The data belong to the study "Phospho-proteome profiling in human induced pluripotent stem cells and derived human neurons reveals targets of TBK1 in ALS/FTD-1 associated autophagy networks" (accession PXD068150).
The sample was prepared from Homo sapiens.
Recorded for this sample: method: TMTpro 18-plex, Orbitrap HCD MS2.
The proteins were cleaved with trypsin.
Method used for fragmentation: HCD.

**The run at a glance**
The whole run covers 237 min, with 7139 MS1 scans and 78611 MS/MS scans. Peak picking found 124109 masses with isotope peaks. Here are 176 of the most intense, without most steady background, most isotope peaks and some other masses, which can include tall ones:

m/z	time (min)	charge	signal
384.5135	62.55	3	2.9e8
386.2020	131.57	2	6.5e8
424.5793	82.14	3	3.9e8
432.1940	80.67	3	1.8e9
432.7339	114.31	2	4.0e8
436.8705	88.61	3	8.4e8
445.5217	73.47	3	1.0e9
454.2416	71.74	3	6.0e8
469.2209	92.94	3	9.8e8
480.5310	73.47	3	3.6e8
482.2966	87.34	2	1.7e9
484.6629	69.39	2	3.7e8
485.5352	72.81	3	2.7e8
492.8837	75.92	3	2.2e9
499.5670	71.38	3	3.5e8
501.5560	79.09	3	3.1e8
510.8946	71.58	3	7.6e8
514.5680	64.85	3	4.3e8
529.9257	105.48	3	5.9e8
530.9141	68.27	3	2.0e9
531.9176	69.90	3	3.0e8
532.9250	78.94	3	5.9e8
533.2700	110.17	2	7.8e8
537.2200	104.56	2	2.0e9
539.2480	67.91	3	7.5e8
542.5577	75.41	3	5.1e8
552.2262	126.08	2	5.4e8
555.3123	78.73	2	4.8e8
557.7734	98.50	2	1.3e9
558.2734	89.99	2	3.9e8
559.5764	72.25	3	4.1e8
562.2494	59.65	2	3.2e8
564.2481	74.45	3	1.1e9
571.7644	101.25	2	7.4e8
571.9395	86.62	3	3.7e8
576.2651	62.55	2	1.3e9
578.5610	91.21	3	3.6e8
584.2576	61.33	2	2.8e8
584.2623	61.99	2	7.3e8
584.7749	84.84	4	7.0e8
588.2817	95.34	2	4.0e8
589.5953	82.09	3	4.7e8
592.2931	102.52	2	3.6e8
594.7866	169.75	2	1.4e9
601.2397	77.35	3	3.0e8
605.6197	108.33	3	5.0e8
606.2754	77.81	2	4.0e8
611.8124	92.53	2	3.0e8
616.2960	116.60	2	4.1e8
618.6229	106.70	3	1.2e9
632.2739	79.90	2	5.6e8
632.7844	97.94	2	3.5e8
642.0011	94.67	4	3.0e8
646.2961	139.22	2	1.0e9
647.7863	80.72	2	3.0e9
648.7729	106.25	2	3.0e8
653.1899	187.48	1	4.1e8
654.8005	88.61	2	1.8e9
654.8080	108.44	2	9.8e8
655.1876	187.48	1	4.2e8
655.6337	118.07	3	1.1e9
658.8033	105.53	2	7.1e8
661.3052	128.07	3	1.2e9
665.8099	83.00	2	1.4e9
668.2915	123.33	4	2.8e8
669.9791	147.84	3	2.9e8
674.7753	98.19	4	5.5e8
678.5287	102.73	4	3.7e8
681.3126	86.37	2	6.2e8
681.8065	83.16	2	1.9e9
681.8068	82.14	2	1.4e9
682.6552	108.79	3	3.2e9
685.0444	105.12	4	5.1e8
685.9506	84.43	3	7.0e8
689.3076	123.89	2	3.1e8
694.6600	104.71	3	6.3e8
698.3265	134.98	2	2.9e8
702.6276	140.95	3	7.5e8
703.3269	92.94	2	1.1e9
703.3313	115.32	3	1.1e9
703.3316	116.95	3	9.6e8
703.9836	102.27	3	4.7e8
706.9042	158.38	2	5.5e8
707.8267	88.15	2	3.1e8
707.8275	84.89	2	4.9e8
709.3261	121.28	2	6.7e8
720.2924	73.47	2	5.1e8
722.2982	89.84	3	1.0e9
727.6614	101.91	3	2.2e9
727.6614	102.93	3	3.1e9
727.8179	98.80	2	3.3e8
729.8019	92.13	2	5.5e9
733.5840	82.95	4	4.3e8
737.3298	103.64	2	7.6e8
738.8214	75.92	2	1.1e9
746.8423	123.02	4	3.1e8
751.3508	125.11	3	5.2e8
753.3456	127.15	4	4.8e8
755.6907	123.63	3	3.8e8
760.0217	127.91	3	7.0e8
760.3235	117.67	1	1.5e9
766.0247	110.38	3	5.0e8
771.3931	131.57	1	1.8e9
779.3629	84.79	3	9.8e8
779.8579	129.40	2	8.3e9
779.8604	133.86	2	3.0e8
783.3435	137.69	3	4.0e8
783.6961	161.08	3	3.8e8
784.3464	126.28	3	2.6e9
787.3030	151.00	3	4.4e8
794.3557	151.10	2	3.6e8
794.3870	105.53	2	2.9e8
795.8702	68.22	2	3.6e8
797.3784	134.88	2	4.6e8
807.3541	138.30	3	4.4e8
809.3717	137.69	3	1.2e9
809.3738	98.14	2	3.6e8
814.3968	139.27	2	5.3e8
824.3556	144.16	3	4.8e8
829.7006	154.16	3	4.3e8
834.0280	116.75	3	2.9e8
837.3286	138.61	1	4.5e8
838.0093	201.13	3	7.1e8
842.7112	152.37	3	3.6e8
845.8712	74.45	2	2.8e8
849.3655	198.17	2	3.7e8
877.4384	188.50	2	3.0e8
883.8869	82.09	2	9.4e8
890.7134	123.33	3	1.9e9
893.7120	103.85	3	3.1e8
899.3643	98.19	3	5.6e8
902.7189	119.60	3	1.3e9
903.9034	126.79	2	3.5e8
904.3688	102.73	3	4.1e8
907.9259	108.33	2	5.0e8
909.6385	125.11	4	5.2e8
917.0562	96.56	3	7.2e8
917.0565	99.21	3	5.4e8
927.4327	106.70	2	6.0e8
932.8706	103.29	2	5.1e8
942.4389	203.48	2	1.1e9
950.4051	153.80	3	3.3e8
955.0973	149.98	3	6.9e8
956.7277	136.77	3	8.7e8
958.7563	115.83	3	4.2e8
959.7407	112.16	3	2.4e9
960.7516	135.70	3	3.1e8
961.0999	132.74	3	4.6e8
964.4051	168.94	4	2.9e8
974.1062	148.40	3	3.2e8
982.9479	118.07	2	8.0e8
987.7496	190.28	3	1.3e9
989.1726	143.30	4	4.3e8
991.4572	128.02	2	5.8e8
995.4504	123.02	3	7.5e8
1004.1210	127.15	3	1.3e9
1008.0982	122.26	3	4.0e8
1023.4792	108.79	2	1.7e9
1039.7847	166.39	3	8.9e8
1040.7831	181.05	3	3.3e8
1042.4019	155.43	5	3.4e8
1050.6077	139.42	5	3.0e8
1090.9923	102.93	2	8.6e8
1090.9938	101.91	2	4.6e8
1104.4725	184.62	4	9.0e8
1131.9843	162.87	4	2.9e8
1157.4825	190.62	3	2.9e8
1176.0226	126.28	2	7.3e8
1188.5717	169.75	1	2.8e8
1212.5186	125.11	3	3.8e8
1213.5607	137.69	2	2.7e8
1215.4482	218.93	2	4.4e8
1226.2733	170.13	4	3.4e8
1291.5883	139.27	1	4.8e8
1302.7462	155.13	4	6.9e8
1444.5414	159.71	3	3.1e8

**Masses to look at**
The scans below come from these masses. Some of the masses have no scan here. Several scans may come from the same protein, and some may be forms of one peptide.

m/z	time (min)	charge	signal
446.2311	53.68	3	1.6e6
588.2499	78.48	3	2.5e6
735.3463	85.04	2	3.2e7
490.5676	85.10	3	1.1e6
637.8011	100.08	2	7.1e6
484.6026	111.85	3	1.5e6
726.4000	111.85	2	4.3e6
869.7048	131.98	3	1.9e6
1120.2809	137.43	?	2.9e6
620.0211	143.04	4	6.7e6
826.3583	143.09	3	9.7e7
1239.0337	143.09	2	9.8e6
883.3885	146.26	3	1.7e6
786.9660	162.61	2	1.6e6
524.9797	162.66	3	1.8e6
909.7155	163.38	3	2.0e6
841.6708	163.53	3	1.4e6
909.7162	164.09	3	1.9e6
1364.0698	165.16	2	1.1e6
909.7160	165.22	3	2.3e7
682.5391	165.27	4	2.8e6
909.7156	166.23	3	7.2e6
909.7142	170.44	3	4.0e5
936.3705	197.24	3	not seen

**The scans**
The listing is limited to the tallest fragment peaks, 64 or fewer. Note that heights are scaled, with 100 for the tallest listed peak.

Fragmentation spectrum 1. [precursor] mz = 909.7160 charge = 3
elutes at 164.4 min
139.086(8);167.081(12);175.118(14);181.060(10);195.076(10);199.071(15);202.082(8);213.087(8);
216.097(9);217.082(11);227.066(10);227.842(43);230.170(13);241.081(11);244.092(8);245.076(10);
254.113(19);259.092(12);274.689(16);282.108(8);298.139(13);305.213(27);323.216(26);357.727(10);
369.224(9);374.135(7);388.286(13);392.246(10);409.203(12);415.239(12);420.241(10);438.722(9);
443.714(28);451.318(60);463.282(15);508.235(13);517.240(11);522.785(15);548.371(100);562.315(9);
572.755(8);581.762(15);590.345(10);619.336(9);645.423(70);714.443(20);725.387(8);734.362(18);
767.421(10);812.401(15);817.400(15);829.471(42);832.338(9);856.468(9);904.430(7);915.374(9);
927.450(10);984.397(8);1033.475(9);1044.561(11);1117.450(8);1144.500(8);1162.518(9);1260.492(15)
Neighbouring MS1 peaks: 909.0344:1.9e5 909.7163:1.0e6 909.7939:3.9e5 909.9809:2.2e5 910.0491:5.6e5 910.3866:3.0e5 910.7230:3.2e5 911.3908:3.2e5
Peak labels: 199.071 [internal SE-H2O], 202.082 [internal NS], 216.097 [internal SQ], 217.082 [internal SE], 241.081 [internal EE-H2O], 244.092 [internal QD], 259.092 [internal EE], 274.689 [y2^2+], 305.213 [cleaved tag], 323.216 [y3^2+], 357.727 [y4-H3PO4^2+], 392.246 [b1], 415.239 [y5-H3PO4^2+], 451.318 [y1], 463.282 [b2], 522.785 [y7-H3PO4^2+], 548.371 [y2], 619.336 [b4-H3PO4], 645.423 [y3], 714.443 [y4-H3PO4], 734.362 [b5-H3PO4], 829.471 [y5-H3PO4], 832.338 [b5], 915.374 [b6-H3PO4], 927.450 [y5], 1044.561 [y7-H3PO4], 1260.492 [b9-H3PO4]
Peptide candidates:
- [TMTpro]-SASS[Phospho]DT[Phospho]SEELNSQDS[Phospho]PPK[TMTpro], 35%
- [TMTpro]-SAS[Phospho]SDT[Phospho]SEELNSQDS[Phospho]PPK[TMTpro], 30%
- [TMTpro]-SASS[Phospho]DTS[Phospho]EELNSQDS[Phospho]PPK[TMTpro], 15%
- [TMTpro]-SAS[Phospho]SDTS[Phospho]EELNSQDS[Phospho]PPK[TMTpro], 15%
From: Na(+)/H(+) exchange regulatory cofactor NHE-RF1 (NHERF1, O14745)

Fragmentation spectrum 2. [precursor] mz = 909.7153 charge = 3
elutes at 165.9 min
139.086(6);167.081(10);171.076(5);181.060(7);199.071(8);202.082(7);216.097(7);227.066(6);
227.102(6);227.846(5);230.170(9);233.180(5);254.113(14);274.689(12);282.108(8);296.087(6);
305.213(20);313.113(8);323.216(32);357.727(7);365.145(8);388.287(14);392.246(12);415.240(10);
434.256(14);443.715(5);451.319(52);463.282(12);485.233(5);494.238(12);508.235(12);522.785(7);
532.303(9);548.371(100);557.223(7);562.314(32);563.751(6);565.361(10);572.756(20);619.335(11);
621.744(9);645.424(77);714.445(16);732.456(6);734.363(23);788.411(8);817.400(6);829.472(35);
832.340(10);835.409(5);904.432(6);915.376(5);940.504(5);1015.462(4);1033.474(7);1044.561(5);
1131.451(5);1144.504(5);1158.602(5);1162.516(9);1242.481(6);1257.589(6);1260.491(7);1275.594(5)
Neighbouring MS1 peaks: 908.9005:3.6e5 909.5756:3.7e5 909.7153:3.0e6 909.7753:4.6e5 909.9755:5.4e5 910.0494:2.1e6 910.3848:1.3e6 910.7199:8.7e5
Peak labels: 202.082 [internal NS], 216.097 [internal SQ], 274.689 [y2^2+], 305.213 [cleaved tag], 323.216 [y3^2+], 357.727 [y4-H3PO4^2+], 392.246 [b1], 415.240 [y5-H3PO4^2+], 451.319 [y1], 463.282 [b2], 522.785 [y7-H3PO4^2+], 532.303 [b3-H3PO4], 548.371 [y2], 619.335 [b4-H3PO4], 645.424 [y3], 714.445 [y4-H3PO4], 734.363 [b5-H3PO4], 829.472 [y5-H3PO4], 832.340 [b5], 835.409 [b6-H3PO4], 915.376 [b6-H2O], 1044.561 [y7-H3PO4], 1131.451 [b8-H3PO4], 1158.602 [y8-H3PO4], 1260.491 [b9-H3PO4]
Peptide candidates:
- [TMTpro]-SAS[Phospho]SDTS[Phospho]EELNSQDS[Phospho]PPK[TMTpro], 60%
- [TMTpro]-SASS[Phospho]DTS[Phospho]EELNSQDS[Phospho]PPK[TMTpro], 25%
- [TMTpro]-SAS[Phospho]SDT[Phospho]SEELNSQDS[Phospho]PPK[TMTpro], 10%
From: Na(+)/H(+) exchange regulatory cofactor NHE-RF1 (NHERF1, O14745)

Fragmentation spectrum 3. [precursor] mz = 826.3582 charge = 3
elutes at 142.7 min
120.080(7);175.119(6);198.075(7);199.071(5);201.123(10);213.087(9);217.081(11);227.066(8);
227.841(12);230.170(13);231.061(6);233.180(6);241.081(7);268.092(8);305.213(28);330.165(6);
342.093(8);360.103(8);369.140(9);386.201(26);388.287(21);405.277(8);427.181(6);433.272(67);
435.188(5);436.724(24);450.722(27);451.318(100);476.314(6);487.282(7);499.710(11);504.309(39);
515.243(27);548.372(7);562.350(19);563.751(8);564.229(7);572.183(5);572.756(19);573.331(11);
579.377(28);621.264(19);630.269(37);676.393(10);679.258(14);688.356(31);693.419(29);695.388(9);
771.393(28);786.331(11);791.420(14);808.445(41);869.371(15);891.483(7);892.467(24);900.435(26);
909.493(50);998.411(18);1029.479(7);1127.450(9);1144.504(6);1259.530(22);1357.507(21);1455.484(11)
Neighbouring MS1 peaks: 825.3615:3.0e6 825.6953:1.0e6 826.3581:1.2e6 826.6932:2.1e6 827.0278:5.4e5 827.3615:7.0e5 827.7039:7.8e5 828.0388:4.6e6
Peak labels: 199.071 [internal TD-H2O], 217.081 [internal TD], 231.061 [internal DD], 305.213 [cleaved tag], 330.165 [internal DIT], 342.093 [internal EDD-H2O], 360.103 [internal EDD], 405.277 [a1], 433.272 [b1], 451.318 [y1], 476.314 [a2], 487.282 [b2-NH3], 504.309 [b2], 562.350 [y2-NH3], 573.331 [b3-H3PO4], 579.377 [y2], 676.393 [y3-NH3], 688.356 [b4-H3PO4], 693.419 [y3], 786.331 [b4], 791.420 [y4-NH3], 808.445 [y4], 869.371 [b5-H3PO4], 891.483 [y5-H2O], 892.467 [y5-NH3], 909.493 [y5], 998.411 [b6-H3PO4], 1127.450 [b7-H3PO4], 1357.507 [b9-H3PO4], 1455.484 [b9]
Peptide candidates:
- [TMTpro]-QAS[Phospho]DT[Phospho]EEDDITDNQK[TMTpro], 99%
From: Ubinuclein-2 (UBN2, Q6ZU65)

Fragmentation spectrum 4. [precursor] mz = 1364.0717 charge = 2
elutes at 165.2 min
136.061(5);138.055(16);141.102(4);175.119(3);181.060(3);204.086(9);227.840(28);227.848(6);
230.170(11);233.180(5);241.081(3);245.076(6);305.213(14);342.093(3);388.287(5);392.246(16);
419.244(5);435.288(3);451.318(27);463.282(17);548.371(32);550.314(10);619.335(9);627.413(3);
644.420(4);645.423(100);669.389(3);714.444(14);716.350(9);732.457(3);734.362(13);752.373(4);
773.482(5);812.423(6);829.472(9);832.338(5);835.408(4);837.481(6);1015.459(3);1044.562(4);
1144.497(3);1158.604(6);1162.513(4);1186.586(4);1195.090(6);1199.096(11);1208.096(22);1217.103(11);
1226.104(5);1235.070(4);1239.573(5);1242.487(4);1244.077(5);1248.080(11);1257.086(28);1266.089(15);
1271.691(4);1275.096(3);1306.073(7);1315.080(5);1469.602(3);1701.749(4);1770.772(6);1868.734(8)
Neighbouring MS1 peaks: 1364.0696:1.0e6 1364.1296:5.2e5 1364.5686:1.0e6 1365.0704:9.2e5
Peak labels: 305.213 [cleaved tag], 392.246 [b1], 435.288 [a2], 451.318 [y1], 463.282 [b2], 548.371 [y2], 550.314 [b3], 619.335 [b4-H3PO4], 627.413 [y3-H2O], 645.423 [y3], 714.444 [y4-H3PO4], 734.362 [b5-H3PO4], 812.423 [y4], 829.472 [y5-H3PO4], 832.338 [b5], 835.408 [b6-H3PO4], 1044.562 [y7-H3PO4], 1158.604 [y8-H3PO4], 1271.691 [y9-H3PO4], 1315.080 [precursor-H3PO4^2+]
Peptide candidates:
- [TMTpro]-SASS[Phospho]DTS[Phospho]EELNSQDS[Phospho]PPK[TMTpro], 65%
- [TMTpro]-SASSDT[Phospho]S[Phospho]EELNSQDS[Phospho]PPK[TMTpro], 30%
From: Na(+)/H(+) exchange regulatory cofactor NHE-RF1 (NHERF1, O14745)

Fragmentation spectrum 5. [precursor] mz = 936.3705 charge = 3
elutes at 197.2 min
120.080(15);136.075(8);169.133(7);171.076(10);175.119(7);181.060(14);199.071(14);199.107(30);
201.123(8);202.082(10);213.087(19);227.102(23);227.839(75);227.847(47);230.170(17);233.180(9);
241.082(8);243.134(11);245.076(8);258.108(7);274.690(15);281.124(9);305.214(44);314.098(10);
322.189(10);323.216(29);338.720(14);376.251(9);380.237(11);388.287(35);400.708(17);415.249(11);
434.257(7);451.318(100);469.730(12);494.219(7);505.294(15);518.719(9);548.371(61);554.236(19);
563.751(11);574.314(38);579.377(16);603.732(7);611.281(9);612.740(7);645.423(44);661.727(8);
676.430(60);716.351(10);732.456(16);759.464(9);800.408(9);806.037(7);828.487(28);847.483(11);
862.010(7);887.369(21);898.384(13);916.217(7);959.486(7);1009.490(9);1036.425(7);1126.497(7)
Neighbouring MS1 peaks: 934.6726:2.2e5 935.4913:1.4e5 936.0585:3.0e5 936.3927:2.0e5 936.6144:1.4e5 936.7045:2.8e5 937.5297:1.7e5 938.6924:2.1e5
Peak labels: 274.690 [y2^2+], 305.214 [cleaved tag], 323.216 [y3^2+], 451.318 [y1], 548.371 [y2], 645.423 [y3], 732.456 [y4], 847.483 [y5]
Peptide candidates:
- [TMTpro]-SAS[Phospho]S[Phospho]DT[Phospho]S[Phospho]EELNSQDSPPK[TMTpro], 15%
- [TMTpro]-SASS[Phospho]DT[Phospho]S[Phospho]EELNS[Phospho]QDSPPK[TMTpro], 10%
- [TMTpro]-SAS[Phospho]S[Phospho]DT[Phospho]SEELNS[Phospho]QDSPPK[TMTpro], 10%
- [TMTpro]-SAS[Phospho]S[Phospho]DTS[Phospho]EELNS[Phospho]QDSPPK[TMTpro], 5%
- other, 60%
From: Na(+)/H(+) exchange regulatory cofactor NHE-RF1 (NHERF1, O14745), if the peptide is right

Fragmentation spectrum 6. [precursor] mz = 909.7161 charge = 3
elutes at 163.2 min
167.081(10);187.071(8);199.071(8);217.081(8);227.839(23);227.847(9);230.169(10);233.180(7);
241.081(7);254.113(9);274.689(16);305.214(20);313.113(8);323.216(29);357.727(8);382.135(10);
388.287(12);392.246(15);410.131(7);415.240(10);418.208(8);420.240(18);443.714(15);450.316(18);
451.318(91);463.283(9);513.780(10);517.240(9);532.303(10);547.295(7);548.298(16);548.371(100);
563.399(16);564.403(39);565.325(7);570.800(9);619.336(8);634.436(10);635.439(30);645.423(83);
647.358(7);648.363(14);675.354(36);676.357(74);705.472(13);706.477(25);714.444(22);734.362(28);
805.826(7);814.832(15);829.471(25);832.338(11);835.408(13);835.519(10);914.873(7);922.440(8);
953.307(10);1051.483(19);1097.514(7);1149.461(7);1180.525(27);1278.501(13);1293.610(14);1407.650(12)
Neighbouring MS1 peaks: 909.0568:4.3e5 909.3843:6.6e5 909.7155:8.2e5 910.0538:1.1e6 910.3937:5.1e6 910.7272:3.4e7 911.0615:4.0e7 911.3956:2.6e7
Peak labels: 199.071 [internal DT-H2O], 217.081 [internal DT], 274.689 [y2^2+], 305.214 [cleaved tag], 323.216 [y3^2+], 357.727 [y4-H3PO4^2+], 392.246 [b1], 415.240 [y5-H3PO4^2+], 451.318 [y1], 463.283 [b2], 532.303 [b3-H3PO4], 548.371 [y2], 619.336 [b4-H3PO4], 645.423 [y3], 714.444 [y4-H3PO4], 734.362 [b5-H3PO4], 829.471 [y5-H3PO4], 832.338 [b5], 835.408 [b6-H3PO4], 922.440 [b7-H3PO4], 1051.483 [b8-H3PO4], 1149.461 [b8], 1180.525 [b9-H3PO4], 1278.501 [b9], 1293.610 [b10-H3PO4], 1407.650 [b11-H3PO4]
Peptide candidates:
- [TMTpro]-SAS[Phospho]SDTSEELNS[Phospho]QDS[Phospho]PPK[TMTpro], 65%
- [TMTpro]-SASS[Phospho]DTSEELNS[Phospho]QDS[Phospho]PPK[TMTpro], 30%
From: Na(+)/H(+) exchange regulatory cofactor NHE-RF1 (NHERF1, O14745)

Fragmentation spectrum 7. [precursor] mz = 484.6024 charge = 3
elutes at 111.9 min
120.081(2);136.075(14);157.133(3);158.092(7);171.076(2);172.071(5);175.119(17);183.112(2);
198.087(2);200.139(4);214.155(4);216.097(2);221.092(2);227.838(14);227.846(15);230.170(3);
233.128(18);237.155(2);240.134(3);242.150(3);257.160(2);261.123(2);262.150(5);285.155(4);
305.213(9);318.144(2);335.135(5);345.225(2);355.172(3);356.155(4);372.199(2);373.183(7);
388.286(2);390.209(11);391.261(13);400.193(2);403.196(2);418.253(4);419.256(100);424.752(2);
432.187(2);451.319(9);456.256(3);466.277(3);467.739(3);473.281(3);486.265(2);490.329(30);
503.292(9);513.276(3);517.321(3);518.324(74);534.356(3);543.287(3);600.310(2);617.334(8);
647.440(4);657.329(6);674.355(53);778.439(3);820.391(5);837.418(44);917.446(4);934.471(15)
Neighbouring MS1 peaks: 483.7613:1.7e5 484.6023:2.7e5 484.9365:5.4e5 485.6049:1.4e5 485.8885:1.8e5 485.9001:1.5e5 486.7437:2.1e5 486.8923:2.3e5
Peak labels: 136.075 [imm(Y)], 158.092 [y1-NH3], 172.071 [internal GN], 175.119 [y1], 198.087 [internal QS-H2O], 214.155 [internal IQ-CO], 216.097 [internal QS], 221.092 [internal YG], 233.128 [internal PY-CO], 242.150 [internal IQ], 261.123 [internal PY], 262.150 [y2], 285.155 [internal GNI], 305.213 [cleaved tag], 318.144 [internal PYG], 335.135 [internal YGN], 372.199 [y3-H2O], 373.183 [y3-NH3], 390.209 [y3], 391.261 [a1], 419.256 [b1], 432.187 [internal PYGN], 467.739 [y8^2+], 486.265 [y4-NH3], 490.329 [a2], 503.292 [y4], 518.324 [b2], 600.310 [y5-NH3], 617.334 [y5], 657.329 [y6-NH3], 674.355 [y6], 778.439 [b4], 820.391 [y7-NH3], 837.418 [y7], 917.446 [y8-NH3], 934.471 [y8]
Peptide candidates:
- [TMTpro]-NVPYGNIQSR, 99%
From: Polypeptide N-acetylgalactosaminyltransferase 2 (GALNT2, Q10471)

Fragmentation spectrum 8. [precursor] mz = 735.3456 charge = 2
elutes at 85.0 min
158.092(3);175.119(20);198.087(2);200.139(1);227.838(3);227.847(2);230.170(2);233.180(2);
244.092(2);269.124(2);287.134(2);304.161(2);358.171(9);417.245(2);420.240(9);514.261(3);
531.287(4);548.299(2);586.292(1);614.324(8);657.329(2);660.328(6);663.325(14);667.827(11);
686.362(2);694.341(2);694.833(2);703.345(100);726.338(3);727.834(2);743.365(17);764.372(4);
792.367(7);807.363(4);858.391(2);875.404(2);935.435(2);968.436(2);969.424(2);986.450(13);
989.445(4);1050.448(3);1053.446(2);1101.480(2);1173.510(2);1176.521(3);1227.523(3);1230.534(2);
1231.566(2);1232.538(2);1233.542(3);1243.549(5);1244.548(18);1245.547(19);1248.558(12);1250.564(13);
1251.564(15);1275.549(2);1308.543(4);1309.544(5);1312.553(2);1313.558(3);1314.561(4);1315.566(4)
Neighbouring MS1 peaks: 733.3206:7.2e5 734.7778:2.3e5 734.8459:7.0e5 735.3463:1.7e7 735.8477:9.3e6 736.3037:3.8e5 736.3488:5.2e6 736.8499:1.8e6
Peak labels: 158.092 [y1-NH3], 175.119 [y1], 287.134 [y2-NH3], 304.161 [y2], 417.245 [y3], 420.240 [b1], 514.261 [y4-NH3], 531.287 [y4], 548.299 [b2], 614.324 [y5-CH4SO], 663.325 [b3], 703.345 [precursor-CH4SO^2+], 726.338 [precursor-H2O^2+], 743.365 [y6-CH4SO], 764.372 [a4], 792.367 [b4], 807.363 [y6], 858.391 [y7-CH4SO], 875.404 [b5-CH4SO], 986.450 [y8-CH4SO], 989.445 [b6-CH4SO], 1050.448 [y8], 1053.446 [b6], 1231.566 [b8-CH4SO]
Peptide candidates:
- [TMTpro]-DQDEM[Oxidation]NLER, 99%
From: SH3 and PX domain-containing protein 2B (SH3PXD2B, A1X283)

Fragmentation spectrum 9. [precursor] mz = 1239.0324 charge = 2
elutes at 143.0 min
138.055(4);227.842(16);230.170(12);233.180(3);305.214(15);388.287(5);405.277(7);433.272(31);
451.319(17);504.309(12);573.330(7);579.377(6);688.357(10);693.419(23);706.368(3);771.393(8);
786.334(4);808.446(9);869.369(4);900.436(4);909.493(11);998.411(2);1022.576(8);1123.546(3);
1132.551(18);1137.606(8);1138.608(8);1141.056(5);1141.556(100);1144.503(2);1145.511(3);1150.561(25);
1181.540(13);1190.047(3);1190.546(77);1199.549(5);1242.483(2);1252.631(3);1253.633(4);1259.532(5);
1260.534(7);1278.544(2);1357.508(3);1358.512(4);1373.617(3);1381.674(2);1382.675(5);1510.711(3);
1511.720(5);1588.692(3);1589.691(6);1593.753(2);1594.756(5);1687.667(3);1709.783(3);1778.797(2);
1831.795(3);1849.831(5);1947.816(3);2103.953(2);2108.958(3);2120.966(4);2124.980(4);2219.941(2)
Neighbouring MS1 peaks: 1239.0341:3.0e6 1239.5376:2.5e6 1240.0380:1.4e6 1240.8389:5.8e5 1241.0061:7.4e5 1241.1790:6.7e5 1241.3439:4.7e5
Same neutral mass as scan 3, in a different charge state and at about the same time. The peaks in common include scan 3's b1, b2, b4, y1, y2, y3, y4 and y5.
Peak labels: 305.214 [cleaved tag], 405.277 [a1], 433.272 [b1], 451.319 [y1], 504.309 [b2], 573.330 [b3-H3PO4], 579.377 [y2], 688.357 [b4-H3PO4], 693.419 [y3], 786.334 [b4], 808.446 [y4], 869.369 [b5-H3PO4], 909.493 [y5], 998.411 [b6-H3PO4], 1022.576 [y6], 1137.606 [y7], 1138.608 [y7 13C], 1190.047 [precursor-H3PO4^2+], 1242.483 [b8-H3PO4], 1252.631 [y8], 1357.508 [b9-H3PO4], 1358.512 [b9-H3PO4 13C], 1381.674 [y9], 1510.711 [y10], 1593.753 [y11-H3PO4]
Peptide candidates:
- [TMTpro]-QAS[Phospho]DT[Phospho]EEDDITDNQK[TMTpro], 99%
From: Ubinuclein-2 (UBN2, Q6ZU65)

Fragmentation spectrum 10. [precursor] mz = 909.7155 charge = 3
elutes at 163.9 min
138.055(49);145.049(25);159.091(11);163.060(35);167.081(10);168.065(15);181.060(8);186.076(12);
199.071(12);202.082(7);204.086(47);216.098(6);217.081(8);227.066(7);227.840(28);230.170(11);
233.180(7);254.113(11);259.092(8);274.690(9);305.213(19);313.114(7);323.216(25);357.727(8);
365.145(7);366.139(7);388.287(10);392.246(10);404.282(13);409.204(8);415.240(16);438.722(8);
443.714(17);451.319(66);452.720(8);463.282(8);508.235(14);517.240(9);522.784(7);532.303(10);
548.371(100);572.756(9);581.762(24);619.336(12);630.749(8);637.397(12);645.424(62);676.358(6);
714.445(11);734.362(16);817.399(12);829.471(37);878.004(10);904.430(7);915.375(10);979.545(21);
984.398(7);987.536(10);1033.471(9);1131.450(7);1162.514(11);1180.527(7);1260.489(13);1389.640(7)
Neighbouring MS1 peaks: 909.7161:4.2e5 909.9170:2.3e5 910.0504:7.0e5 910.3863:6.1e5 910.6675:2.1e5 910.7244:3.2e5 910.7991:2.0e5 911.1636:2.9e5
Peak labels: 199.071 [internal SE-H2O], 202.082 [internal NS], 216.098 [internal SQ], 217.081 [internal SE], 259.092 [internal EE], 274.690 [y2^2+], 305.213 [cleaved tag], 323.216 [y3^2+], 357.727 [y4-H3PO4^2+], 392.246 [b1], 415.240 [y5-H3PO4^2+], 451.319 [y1], 463.282 [b2], 522.784 [y7-H3PO4^2+], 532.303 [b3-H3PO4], 548.371 [y2], 619.336 [b4-H3PO4], 645.424 [y3], 714.445 [y4-H3PO4], 734.362 [b5-H3PO4], 829.471 [y5-H3PO4], 915.375 [b6-H3PO4], 1131.450 [b8-H3PO4], 1260.489 [b9-H3PO4]
Peptide candidates:
- [TMTpro]-SAS[Phospho]SDT[Phospho]SEELNSQDS[Phospho]PPK[TMTpro], 45%
- [TMTpro]-SASS[Phospho]DT[Phospho]SEELNSQDS[Phospho]PPK[TMTpro], 25%
- [TMTpro]-SAS[Phospho]SDTS[Phospho]EELNSQDS[Phospho]PPK[TMTpro], 15%
- [TMTpro]-SASS[Phospho]DTS[Phospho]EELNSQDS[Phospho]PPK[TMTpro], 10%
From: Na(+)/H(+) exchange regulatory cofactor NHE-RF1 (NHERF1, O14745)

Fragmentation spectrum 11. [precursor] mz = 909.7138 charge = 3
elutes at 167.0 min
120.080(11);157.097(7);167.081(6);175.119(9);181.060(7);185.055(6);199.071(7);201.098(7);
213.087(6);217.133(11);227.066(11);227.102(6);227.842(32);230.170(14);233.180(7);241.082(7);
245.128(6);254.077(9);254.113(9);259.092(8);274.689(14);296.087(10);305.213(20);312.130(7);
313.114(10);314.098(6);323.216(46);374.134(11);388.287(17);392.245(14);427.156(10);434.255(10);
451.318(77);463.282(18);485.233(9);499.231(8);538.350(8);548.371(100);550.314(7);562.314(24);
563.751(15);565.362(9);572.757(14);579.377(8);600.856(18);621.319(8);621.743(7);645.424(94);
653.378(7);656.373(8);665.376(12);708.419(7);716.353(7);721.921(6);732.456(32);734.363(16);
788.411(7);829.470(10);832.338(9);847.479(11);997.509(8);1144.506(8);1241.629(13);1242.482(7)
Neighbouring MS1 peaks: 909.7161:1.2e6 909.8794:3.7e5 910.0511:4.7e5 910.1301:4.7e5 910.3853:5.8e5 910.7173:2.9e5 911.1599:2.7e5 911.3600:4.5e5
Peak labels: 241.082 [internal EE-H2O], 259.092 [internal EE], 274.689 [y2^2+], 305.213 [cleaved tag], 323.216 [y3^2+], 392.245 [b1], 451.318 [y1], 463.282 [b2], 548.371 [y2], 550.314 [b3], 645.424 [y3], 732.456 [y4], 734.363 [b5-H3PO4], 829.470 [y5-H2O], 832.338 [b5], 847.479 [y5]
Peptide candidates:
- [TMTpro]-SASS[Phospho]DTS[Phospho]EELNS[Phospho]QDSPPK[TMTpro], 40%
- [TMTpro]-SASS[Phospho]DT[Phospho]S[Phospho]EELNSQDSPPK[TMTpro], 30%
- [TMTpro]-SASS[Phospho]DT[Phospho]SEELNS[Phospho]QDSPPK[TMTpro], 25%
From: Na(+)/H(+) exchange regulatory cofactor NHE-RF1 (NHERF1, O14745)

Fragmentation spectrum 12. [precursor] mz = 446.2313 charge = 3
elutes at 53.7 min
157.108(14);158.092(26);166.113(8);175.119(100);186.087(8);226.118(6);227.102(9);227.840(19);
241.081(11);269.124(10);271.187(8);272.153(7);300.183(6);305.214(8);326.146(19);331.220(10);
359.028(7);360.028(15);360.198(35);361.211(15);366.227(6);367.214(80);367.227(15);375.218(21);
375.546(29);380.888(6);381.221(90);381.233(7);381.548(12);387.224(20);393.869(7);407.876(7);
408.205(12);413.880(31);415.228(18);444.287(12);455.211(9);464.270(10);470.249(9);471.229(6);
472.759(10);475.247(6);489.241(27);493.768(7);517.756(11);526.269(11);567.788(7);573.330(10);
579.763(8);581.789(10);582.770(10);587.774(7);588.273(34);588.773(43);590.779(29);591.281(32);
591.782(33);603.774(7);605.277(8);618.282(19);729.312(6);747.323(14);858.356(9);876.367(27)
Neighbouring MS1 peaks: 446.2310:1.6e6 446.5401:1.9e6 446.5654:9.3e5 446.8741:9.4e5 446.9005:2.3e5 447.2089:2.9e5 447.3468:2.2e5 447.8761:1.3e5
Peak labels: 157.108 [y1-H2O], 158.092 [y1-NH3], 175.119 [y1], 305.214 [cleaved tag], 360.198 [y3], 471.229 [y4-H2O], 489.241 [y4], 517.756 [b6^2+], 573.330 [b2-NH3], 581.789 [b7^2+], 618.282 [y5], 729.312 [y6-H2O], 747.323 [y6], 858.356 [y7-H2O], 876.367 [y7]
Peptide candidates:
- [TMTpro]-REEEEGQR, 99%
From: TATA box-binding protein-associated factor RNA polymerase I subunit C (TAF1C, Q15572)

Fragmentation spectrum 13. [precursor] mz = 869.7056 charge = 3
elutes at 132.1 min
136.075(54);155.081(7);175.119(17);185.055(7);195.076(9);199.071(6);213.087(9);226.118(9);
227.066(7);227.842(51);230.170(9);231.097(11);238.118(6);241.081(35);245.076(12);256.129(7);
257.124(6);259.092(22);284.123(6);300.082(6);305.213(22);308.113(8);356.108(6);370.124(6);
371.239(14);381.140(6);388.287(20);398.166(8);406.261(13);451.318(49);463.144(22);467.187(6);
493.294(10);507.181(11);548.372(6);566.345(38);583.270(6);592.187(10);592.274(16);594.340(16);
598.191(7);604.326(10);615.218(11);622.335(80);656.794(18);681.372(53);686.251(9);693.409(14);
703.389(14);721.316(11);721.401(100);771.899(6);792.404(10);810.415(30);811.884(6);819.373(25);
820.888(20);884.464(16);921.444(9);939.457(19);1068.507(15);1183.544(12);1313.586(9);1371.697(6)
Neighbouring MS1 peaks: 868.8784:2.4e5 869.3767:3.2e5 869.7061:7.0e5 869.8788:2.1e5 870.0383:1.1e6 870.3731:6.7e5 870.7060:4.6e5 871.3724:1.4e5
Peak labels: 136.075 [imm(Y)], 227.066 [internal DE-H2O], 231.097 [internal EE-CO], 241.081 [internal EE-H2O], 245.076 [internal DE], 259.092 [internal EE], 305.213 [cleaved tag], 406.261 [b1], 451.318 [y1], 493.294 [b2], 566.345 [y2], 594.340 [a3], 604.326 [b3-H2O], 622.335 [b3], 681.372 [y3], 693.409 [a4], 703.389 [b4-H2O], 721.401 [b4], 792.404 [y4-H2O], 810.415 [y4], 884.464 [b5], 921.444 [y5-H2O], 939.457 [y5], 1068.507 [y6], 1183.544 [b8-H3PO4]
Peptide candidates:
- [TMTpro]-TSEVYS[Phospho]DDEEEEEDDK[TMTpro], 99%
From: RNA polymerase-associated protein RTF1 homolog (RTF1, Q92541)

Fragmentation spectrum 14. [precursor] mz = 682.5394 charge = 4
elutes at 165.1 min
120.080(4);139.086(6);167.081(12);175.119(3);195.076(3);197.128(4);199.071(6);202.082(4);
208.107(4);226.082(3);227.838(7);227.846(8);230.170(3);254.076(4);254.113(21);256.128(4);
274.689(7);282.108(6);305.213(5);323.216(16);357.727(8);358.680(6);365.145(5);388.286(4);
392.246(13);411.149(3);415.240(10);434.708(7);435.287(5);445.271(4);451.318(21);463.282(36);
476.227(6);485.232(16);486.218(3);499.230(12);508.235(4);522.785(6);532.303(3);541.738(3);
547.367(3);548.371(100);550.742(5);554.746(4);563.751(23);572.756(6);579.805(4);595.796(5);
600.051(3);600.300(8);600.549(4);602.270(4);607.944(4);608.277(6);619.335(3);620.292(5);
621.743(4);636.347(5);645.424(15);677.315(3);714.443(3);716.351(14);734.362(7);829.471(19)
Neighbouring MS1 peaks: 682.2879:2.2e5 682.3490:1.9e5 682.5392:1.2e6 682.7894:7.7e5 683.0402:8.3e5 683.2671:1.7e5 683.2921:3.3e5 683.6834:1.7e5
Peak labels: 202.082 [internal NS], 274.689 [y2^2+], 305.213 [cleaved tag], 323.216 [y3^2+], 357.727 [y4-H3PO4^2+], 392.246 [b1], 415.240 [y5-H3PO4^2+], 435.287 [a2], 445.271 [b2-H2O], 451.318 [y1], 463.282 [b2], 486.218 [internal EELN], 522.785 [y7-H3PO4^2+], 532.303 [b3-H2O], 548.371 [y2], 579.805 [y8-H3PO4^2+], 619.335 [b4-H3PO4], 636.347 [y9-H3PO4^2+], 645.424 [y3], 714.443 [y4-H3PO4], 734.362 [b5-H3PO4], 829.471 [y5-H3PO4]
Peptide candidates:
- [TMTpro]-SASS[Phospho]DTS[Phospho]EELNSQDS[Phospho]PPK[TMTpro], 25%
- [TMTpro]-SAS[Phospho]SDTS[Phospho]EELNSQDS[Phospho]PPK[TMTpro], 20%
- [TMTpro]-SASS[Phospho]DT[Phospho]SEELNSQDS[Phospho]PPK[TMTpro], 15%
- [TMTpro]-SAS[Phospho]SDT[Phospho]SEELNSQDS[Phospho]PPK[TMTpro], 15%
- other, 25%
From: Na(+)/H(+) exchange regulatory cofactor NHE-RF1 (NHERF1, O14745), if the peptide is right

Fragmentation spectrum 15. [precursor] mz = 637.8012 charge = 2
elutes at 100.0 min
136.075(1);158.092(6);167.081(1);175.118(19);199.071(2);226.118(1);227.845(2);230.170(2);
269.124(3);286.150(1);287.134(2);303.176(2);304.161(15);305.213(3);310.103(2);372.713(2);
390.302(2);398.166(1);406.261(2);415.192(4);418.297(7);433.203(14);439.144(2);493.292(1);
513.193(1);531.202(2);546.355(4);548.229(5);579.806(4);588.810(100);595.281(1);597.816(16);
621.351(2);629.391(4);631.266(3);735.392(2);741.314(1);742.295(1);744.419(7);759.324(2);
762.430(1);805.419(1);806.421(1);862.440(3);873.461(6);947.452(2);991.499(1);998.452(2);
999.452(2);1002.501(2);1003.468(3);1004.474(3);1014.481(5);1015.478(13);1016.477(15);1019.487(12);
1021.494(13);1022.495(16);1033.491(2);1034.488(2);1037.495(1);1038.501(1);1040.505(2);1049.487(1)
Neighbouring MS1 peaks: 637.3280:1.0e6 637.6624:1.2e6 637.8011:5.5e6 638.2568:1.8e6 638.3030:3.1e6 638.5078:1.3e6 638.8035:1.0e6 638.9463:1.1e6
Peak labels: 158.092 [y1-NH3], 175.118 [y1], 286.150 [y2-H2O], 287.134 [y2-NH3], 304.161 [y2], 305.213 [cleaved tag], 390.302 [a1], 415.192 [y3-H2O], 418.297 [b1], 433.203 [y3], 531.202 [y4-NH3], 546.355 [b2], 548.229 [y4], 588.810 [precursor-H3PO4^2+], 629.391 [b3-H3PO4], 631.266 [y5-H3PO4], 744.419 [b4-H3PO4], 759.324 [y6-H3PO4], 873.461 [b5-H3PO4], 1002.501 [b6-H3PO4]
Peptide candidates:
- [TMTpro]-LQT[Phospho]DEER, 99%
From: Ubinuclein-2 (UBN2, Q6ZU65)

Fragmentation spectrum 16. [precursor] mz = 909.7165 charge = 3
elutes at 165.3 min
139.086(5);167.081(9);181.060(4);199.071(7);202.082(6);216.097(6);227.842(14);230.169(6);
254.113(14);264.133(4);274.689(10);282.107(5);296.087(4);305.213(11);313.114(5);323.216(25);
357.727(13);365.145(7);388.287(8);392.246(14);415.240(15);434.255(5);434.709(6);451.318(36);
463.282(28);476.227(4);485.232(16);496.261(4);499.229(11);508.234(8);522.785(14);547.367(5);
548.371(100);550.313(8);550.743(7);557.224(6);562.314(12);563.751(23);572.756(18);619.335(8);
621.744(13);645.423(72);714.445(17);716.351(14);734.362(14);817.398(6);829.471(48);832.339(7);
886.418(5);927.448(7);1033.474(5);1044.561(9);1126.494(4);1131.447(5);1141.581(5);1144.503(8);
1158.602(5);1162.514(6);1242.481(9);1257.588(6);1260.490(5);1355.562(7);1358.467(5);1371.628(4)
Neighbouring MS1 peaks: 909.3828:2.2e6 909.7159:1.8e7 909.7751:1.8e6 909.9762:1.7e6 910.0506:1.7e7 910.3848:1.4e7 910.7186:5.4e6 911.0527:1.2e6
Peak labels: 202.082 [internal NS], 216.097 [internal SQ], 274.689 [y2^2+], 305.213 [cleaved tag], 323.216 [y3^2+], 357.727 [y4-H3PO4^2+], 392.246 [b1], 415.240 [y5-H3PO4^2+], 451.318 [y1], 463.282 [b2], 522.785 [y7-H3PO4^2+], 548.371 [y2], 550.313 [b3], 619.335 [b4-H3PO4], 645.423 [y3], 714.445 [y4-H3PO4], 734.362 [b5-H3PO4], 829.471 [y5-H3PO4], 832.339 [b5], 927.448 [y5], 1044.561 [y7-H3PO4], 1131.447 [b8-H3PO4], 1158.602 [y8-H3PO4], 1260.490 [b9-H3PO4], 1358.467 [b9]
Peptide candidates:
- [TMTpro]-SASS[Phospho]DTS[Phospho]EELNSQDS[Phospho]PPK[TMTpro], 55%
- [TMTpro]-SASS[Phospho]DT[Phospho]SEELNSQDS[Phospho]PPK[TMTpro], 35%
From: Na(+)/H(+) exchange regulatory cofactor NHE-RF1 (NHERF1, O14745)

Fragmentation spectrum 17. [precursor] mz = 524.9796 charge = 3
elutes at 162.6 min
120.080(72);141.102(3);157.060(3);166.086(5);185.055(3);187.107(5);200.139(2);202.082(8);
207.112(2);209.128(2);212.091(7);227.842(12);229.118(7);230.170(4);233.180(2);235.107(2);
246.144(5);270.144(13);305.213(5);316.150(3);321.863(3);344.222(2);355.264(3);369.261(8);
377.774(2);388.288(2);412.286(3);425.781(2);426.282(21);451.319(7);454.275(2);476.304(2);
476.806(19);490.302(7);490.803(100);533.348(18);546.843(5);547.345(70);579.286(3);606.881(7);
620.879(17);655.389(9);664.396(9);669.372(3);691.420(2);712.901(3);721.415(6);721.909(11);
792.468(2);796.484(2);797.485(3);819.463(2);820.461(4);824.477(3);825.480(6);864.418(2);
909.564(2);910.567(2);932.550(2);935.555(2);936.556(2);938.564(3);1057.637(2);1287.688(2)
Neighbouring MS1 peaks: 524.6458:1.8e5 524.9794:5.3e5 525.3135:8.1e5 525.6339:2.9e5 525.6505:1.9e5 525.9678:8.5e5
Peak labels: 120.080 [imm(F)], 202.082 [internal SN], 207.112 [internal FS-CO], 229.118 [y2-NH3], 235.107 [internal FS], 246.144 [y2], 305.213 [cleaved tag], 316.150 [y3-NH3], 369.261 [b1^2+], 426.282 [b2^2+], 490.803 [b3^2+], 547.345 [b4^2+], 620.879 [b5^2+], 655.389 [b6-H2O^2+], 664.396 [b6^2+], 712.901 [b7-NH3^2+], 721.415 [b7^2+]
Peptide candidates:
- [TMTpro]-K[TMTpro]NELFSNL, 99%
From: Na(+)/H(+) exchange regulatory cofactor NHE-RF1 (NHERF1, O14745)

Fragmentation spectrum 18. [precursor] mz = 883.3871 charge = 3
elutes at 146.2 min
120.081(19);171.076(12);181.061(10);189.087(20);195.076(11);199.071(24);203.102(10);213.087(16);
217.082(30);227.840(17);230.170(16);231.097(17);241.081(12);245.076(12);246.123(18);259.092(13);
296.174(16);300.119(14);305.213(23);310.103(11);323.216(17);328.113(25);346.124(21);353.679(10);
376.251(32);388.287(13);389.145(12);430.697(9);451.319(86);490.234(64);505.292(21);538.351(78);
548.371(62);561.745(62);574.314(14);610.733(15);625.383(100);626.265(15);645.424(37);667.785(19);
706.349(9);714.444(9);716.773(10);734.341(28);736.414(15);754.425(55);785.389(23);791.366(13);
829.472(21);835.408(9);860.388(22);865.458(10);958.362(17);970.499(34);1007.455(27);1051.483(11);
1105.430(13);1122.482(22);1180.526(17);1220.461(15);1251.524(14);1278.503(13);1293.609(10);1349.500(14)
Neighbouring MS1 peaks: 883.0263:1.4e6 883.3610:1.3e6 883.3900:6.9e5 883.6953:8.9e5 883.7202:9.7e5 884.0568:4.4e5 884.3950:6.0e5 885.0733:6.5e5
Peak labels: 305.213 [cleaved tag], 323.216 [y3^2+], 328.113 [internal SEE-H2O], 346.124 [internal SEE], 451.319 [y1], 548.371 [y2], 645.424 [y3], 714.444 [y4-H3PO4], 829.472 [y5-H3PO4], 835.408 [b6-H3PO4], 1051.483 [b8-H3PO4], 1180.526 [b9-H3PO4], 1278.503 [b9], 1293.609 [b10-H3PO4]
Peptide candidates:
- [TMTpro]-SASS[Phospho]DTSEELNSQDS[Phospho]PPK[TMTpro] with an M+1 precursor, 30%
- [TMTpro]-SASSDT[Phospho]SEELNSQDS[Phospho]PPK[TMTpro] with an M+1 precursor, 25%
- [TMTpro]-SAS[Phospho]SDTSEELNSQDS[Phospho]PPK[TMTpro] with an M+1 precursor, 15%
- [TMTpro]-SASSDTS[Phospho]EELNSQDS[Phospho]PPK[TMTpro] with an M+1 precursor, 5%
- other, 25%
From: Na(+)/H(+) exchange regulatory cofactor NHE-RF1 (NHERF1, O14745), if the peptide is right

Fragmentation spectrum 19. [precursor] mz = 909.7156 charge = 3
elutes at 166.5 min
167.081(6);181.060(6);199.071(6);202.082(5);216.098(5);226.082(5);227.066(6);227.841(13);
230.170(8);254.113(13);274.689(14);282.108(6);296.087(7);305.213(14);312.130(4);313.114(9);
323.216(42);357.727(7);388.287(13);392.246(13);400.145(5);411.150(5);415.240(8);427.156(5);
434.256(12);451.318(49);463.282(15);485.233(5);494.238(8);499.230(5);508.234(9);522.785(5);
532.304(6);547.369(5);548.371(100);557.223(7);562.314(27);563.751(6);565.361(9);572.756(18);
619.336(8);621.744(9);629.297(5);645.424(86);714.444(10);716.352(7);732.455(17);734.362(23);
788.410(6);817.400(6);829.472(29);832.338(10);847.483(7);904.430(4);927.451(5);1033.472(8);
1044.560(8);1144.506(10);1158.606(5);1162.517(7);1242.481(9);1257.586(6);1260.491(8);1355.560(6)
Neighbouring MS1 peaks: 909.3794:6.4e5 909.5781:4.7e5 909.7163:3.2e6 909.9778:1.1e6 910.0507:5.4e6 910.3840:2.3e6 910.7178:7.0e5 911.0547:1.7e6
Peak labels: 202.082 [internal NS], 216.098 [internal SQ], 274.689 [y2^2+], 305.213 [cleaved tag], 323.216 [y3^2+], 357.727 [y4-H3PO4^2+], 392.246 [b1], 415.240 [y5-H3PO4^2+], 451.318 [y1], 463.282 [b2], 522.785 [y7-H3PO4^2+], 532.304 [b3-H3PO4], 548.371 [y2], 619.336 [b4-H3PO4], 645.424 [y3], 714.444 [y4-H3PO4], 734.362 [b5-H3PO4], 829.472 [y5-H3PO4], 832.338 [b5], 927.451 [y5], 1044.560 [y7-H3PO4], 1158.606 [y8-H3PO4], 1260.491 [b9-H3PO4]
Peptide candidates:
- [TMTpro]-SAS[Phospho]SDTS[Phospho]EELNSQDS[Phospho]PPK[TMTpro], 30%
- [TMTpro]-SAS[Phospho]SDT[Phospho]SEELNSQDS[Phospho]PPK[TMTpro], 20%
- [TMTpro]-SASS[Phospho]DTS[Phospho]EELNSQDS[Phospho]PPK[TMTpro], 15%
- [TMTpro]-SAS[Phospho]SDTS[Phospho]EELNS[Phospho]QDSPPK[TMTpro], 10%
- other, 25%
From: Na(+)/H(+) exchange regulatory cofactor NHE-RF1 (NHERF1, O14745), if the peptide is right

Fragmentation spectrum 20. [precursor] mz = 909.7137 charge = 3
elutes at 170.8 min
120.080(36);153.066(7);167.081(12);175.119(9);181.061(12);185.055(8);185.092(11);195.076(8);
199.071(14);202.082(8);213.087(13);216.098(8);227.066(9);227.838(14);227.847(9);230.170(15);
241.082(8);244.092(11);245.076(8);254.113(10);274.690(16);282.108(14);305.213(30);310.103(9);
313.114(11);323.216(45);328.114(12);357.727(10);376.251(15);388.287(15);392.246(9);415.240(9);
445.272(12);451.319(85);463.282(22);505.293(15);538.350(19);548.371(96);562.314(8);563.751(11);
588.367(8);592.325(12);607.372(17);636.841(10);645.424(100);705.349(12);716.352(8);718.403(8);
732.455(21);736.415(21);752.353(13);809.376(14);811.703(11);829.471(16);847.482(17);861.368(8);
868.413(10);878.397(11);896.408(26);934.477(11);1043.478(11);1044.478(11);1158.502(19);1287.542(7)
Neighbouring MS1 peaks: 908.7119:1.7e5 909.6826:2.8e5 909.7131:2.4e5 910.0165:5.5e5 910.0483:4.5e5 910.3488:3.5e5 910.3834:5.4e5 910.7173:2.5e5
Peak labels: 167.081 [internal SP-H2O], 185.092 [internal SP], 202.082 [internal NS], 216.098 [internal SQ], 244.092 [internal QD], 274.690 [y2^2+], 305.213 [cleaved tag], 323.216 [y3^2+], 357.727 [y4-H2O^2+], 392.246 [b1], 415.240 [y5-H2O^2+], 445.272 [b2-H2O], 451.319 [y1], 463.282 [b2], 548.371 [y2], 636.841 [y9-NH3^2+], 645.424 [y3], 732.455 [y4], 829.471 [y5-H2O], 847.482 [y5]
Peptide candidates:
- [TMTpro]-SAS[Phospho]S[Phospho]DT[Phospho]SEELNSQDSPPK[TMTpro], 10%
- [TMTpro]-SAS[Phospho]S[Phospho]DTS[Phospho]EELNSQDSPPK[TMTpro], 10%
- [TMTpro]-SASS[Phospho]DT[Phospho]S[Phospho]EELNSQDSPPK[TMTpro], 10%
- [TMTpro]-SASS[Phospho]DT[Phospho]SEELNS[Phospho]QDSPPK[TMTpro], 10%
- other, 60%
From: Na(+)/H(+) exchange regulatory cofactor NHE-RF1 (NHERF1, O14745), if the peptide is right

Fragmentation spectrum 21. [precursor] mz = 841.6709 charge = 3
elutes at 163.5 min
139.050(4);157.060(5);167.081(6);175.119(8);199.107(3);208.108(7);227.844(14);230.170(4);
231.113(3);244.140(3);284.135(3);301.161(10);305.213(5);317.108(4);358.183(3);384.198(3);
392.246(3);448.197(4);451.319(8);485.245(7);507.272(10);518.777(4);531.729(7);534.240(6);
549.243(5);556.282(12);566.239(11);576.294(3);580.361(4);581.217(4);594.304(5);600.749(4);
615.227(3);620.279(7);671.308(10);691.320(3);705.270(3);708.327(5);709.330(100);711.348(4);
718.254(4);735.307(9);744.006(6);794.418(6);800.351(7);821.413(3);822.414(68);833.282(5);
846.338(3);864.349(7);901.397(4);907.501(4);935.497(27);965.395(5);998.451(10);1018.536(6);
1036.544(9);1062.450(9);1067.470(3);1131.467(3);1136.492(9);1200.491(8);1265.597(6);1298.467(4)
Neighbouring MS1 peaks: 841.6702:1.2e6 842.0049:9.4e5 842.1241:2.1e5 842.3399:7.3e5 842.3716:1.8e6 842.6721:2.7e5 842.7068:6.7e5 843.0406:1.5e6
Peak labels: 175.119 [y1], 199.107 [internal PT], 244.140 [y2-H3PO4], 301.161 [y3-H3PO4], 305.213 [cleaved tag], 392.246 [b1], 448.197 [y4-H3PO4], 507.272 [b2], 531.729 [y10-H3PO4^2+], 549.243 [y5-H3PO4], 576.294 [b3-H2O], 594.304 [b3], 615.227 [y11-H3PO4^2+], 620.279 [y6-H3PO4], 691.320 [b4-H2O], 709.330 [b4], 718.254 [y6], 735.307 [y7-H3PO4], 794.418 [a5], 822.414 [b5], 833.282 [y7], 864.349 [y8-H3PO4], 907.501 [a6], 935.497 [b6], 965.395 [y9-H3PO4], 1018.536 [b7-H2O], 1036.544 [b7], 1062.450 [y10-H3PO4], 1265.597 [b9-H3PO4]
Peptide candidates:
- [TMTpro]-SDSDLLTC[Carbamidomethyl]S[Phospho]PTEDATM[Oxidation]GS[Phospho]R, 99%
From: Ankyrin repeat and SAM domain-containing protein 1A (ANKS1A, Q92625)

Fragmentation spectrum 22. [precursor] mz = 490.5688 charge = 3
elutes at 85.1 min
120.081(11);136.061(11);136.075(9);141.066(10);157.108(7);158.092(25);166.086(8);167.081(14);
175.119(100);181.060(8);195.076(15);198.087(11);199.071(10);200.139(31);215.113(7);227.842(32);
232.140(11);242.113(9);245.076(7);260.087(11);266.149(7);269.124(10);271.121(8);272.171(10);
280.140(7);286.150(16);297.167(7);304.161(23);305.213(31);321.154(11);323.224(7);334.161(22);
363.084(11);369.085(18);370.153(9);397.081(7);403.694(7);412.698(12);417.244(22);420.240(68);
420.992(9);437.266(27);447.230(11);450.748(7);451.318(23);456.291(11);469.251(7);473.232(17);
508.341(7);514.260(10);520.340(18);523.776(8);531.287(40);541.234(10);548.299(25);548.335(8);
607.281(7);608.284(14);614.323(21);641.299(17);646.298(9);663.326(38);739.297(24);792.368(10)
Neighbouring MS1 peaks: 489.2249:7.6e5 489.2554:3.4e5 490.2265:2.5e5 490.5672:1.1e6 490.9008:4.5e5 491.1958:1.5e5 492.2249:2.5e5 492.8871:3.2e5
Same neutral mass as scan 8, at another charge and at about the same time. The peaks in common include that scan's b1, b2, b3, b4, y1, y2, y3 and y4.
Peak labels: 157.108 [y1-H2O], 158.092 [y1-NH3], 175.119 [y1], 266.149 [y4^2+], 286.150 [y2-H2O], 304.161 [y2], 305.213 [cleaved tag], 417.244 [y3], 420.240 [b1], 514.260 [y4-NH3], 531.287 [y4], 548.299 [b2], 614.323 [y5-CH4SO], 646.298 [b3-NH3], 663.326 [b3], 792.368 [b4]
Peptide candidates:
- [TMTpro]-DQDEM[Oxidation]NLER, 99%
From: SH3 and PX domain-containing protein 2B (SH3PXD2B, A1X283)

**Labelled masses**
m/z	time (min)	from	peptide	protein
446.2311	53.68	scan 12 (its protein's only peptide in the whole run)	[TMTpro]-REEEEGQR	TAF1C (rests on one peptide)
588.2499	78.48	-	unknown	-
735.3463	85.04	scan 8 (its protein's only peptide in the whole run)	[TMTpro]-DQDEM[Oxidation]NLER	SH3PXD2B (rests on one peptide)
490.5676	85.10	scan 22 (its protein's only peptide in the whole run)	[TMTpro]-DQDEM[Oxidation]NLER	SH3PXD2B (rests on one peptide)
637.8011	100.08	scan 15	[TMTpro]-LQT[Phospho]DEER	UBN2
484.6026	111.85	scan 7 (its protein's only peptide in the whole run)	[TMTpro]-NVPYGNIQSR	GALNT2 (rests on one peptide)
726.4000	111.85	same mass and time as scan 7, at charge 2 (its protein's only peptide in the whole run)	[TMTpro]-NVPYGNIQSR	GALNT2 (rests on one peptide)
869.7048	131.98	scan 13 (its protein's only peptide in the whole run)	[TMTpro]-TSEVYS[Phospho]DDEEEEEDDK[TMTpro]	RTF1 (rests on one peptide)
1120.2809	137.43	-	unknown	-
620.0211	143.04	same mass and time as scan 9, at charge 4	[TMTpro]-QAS[Phospho]DT[Phospho]EEDDITDNQK[TMTpro]	UBN2
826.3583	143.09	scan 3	[TMTpro]-QAS[Phospho]DT[Phospho]EEDDITDNQK[TMTpro]	UBN2
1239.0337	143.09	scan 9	[TMTpro]-QAS[Phospho]DT[Phospho]EEDDITDNQK[TMTpro]	UBN2
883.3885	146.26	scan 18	[TMTpro]-SASS[Phospho]DTSEELNSQDS[Phospho]PPK[TMTpro] with an M+1 precursor (only a guess)	NHERF1, if the peptide is right
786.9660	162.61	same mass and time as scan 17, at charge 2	[TMTpro]-K[TMTpro]NELFSNL	NHERF1
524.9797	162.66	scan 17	[TMTpro]-K[TMTpro]NELFSNL	NHERF1
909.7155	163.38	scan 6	[TMTpro]-SAS[Phospho]SDTSEELNS[Phospho]QDS[Phospho]PPK[TMTpro] (site uncertain)	NHERF1
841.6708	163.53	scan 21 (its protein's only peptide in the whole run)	[TMTpro]-SDSDLLTC[Carbamidomethyl]S[Phospho]PTEDATM[Oxidation]GS[Phospho]R	ANKS1A (rests on one peptide)
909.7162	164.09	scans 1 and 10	[TMTpro]-SAS[Phospho]SDT[Phospho]SEELNSQDS[Phospho]PPK[TMTpro] (site uncertain)	NHERF1
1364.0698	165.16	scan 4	[TMTpro]-SASS[Phospho]DTS[Phospho]EELNSQDS[Phospho]PPK[TMTpro] (site uncertain)	NHERF1
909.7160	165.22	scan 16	[TMTpro]-SASS[Phospho]DTS[Phospho]EELNSQDS[Phospho]PPK[TMTpro] (site uncertain)	NHERF1
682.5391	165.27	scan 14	[TMTpro]-SASS[Phospho]DTS[Phospho]EELNSQDS[Phospho]PPK[TMTpro] (only a guess)	NHERF1, if the peptide is right
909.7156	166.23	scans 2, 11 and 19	[TMTpro]-SAS[Phospho]SDTS[Phospho]EELNSQDS[Phospho]PPK[TMTpro] (site uncertain)	NHERF1
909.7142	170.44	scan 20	[TMTpro]-SAS[Phospho]S[Phospho]DT[Phospho]SEELNSQDSPPK[TMTpro] (only a guess)	NHERF1, if the peptide is right
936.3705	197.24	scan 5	[TMTpro]-SAS[Phospho]S[Phospho]DT[Phospho]S[Phospho]EELNSQDSPPK[TMTpro] (only a guess)	NHERF1, if the peptide is right

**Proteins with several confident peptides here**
- Scans 1, 2, 4, 6, 10, 11, 16 and 17: 2 peptides of Na(+)/H(+) exchange regulatory cofactor NHE-RF1 (NHERF1, O14745). These scans cover residues 288-305 and 351-358 of its 358 residues. Scans 5, 14, 18, 19 and 20 may belong here too.
- Scans 3, 9 and 15: 2 peptides of Ubinuclein-2 (UBN2, Q6ZU65). These scans cover residues 248-262 and 573-579 of its 1347 residues.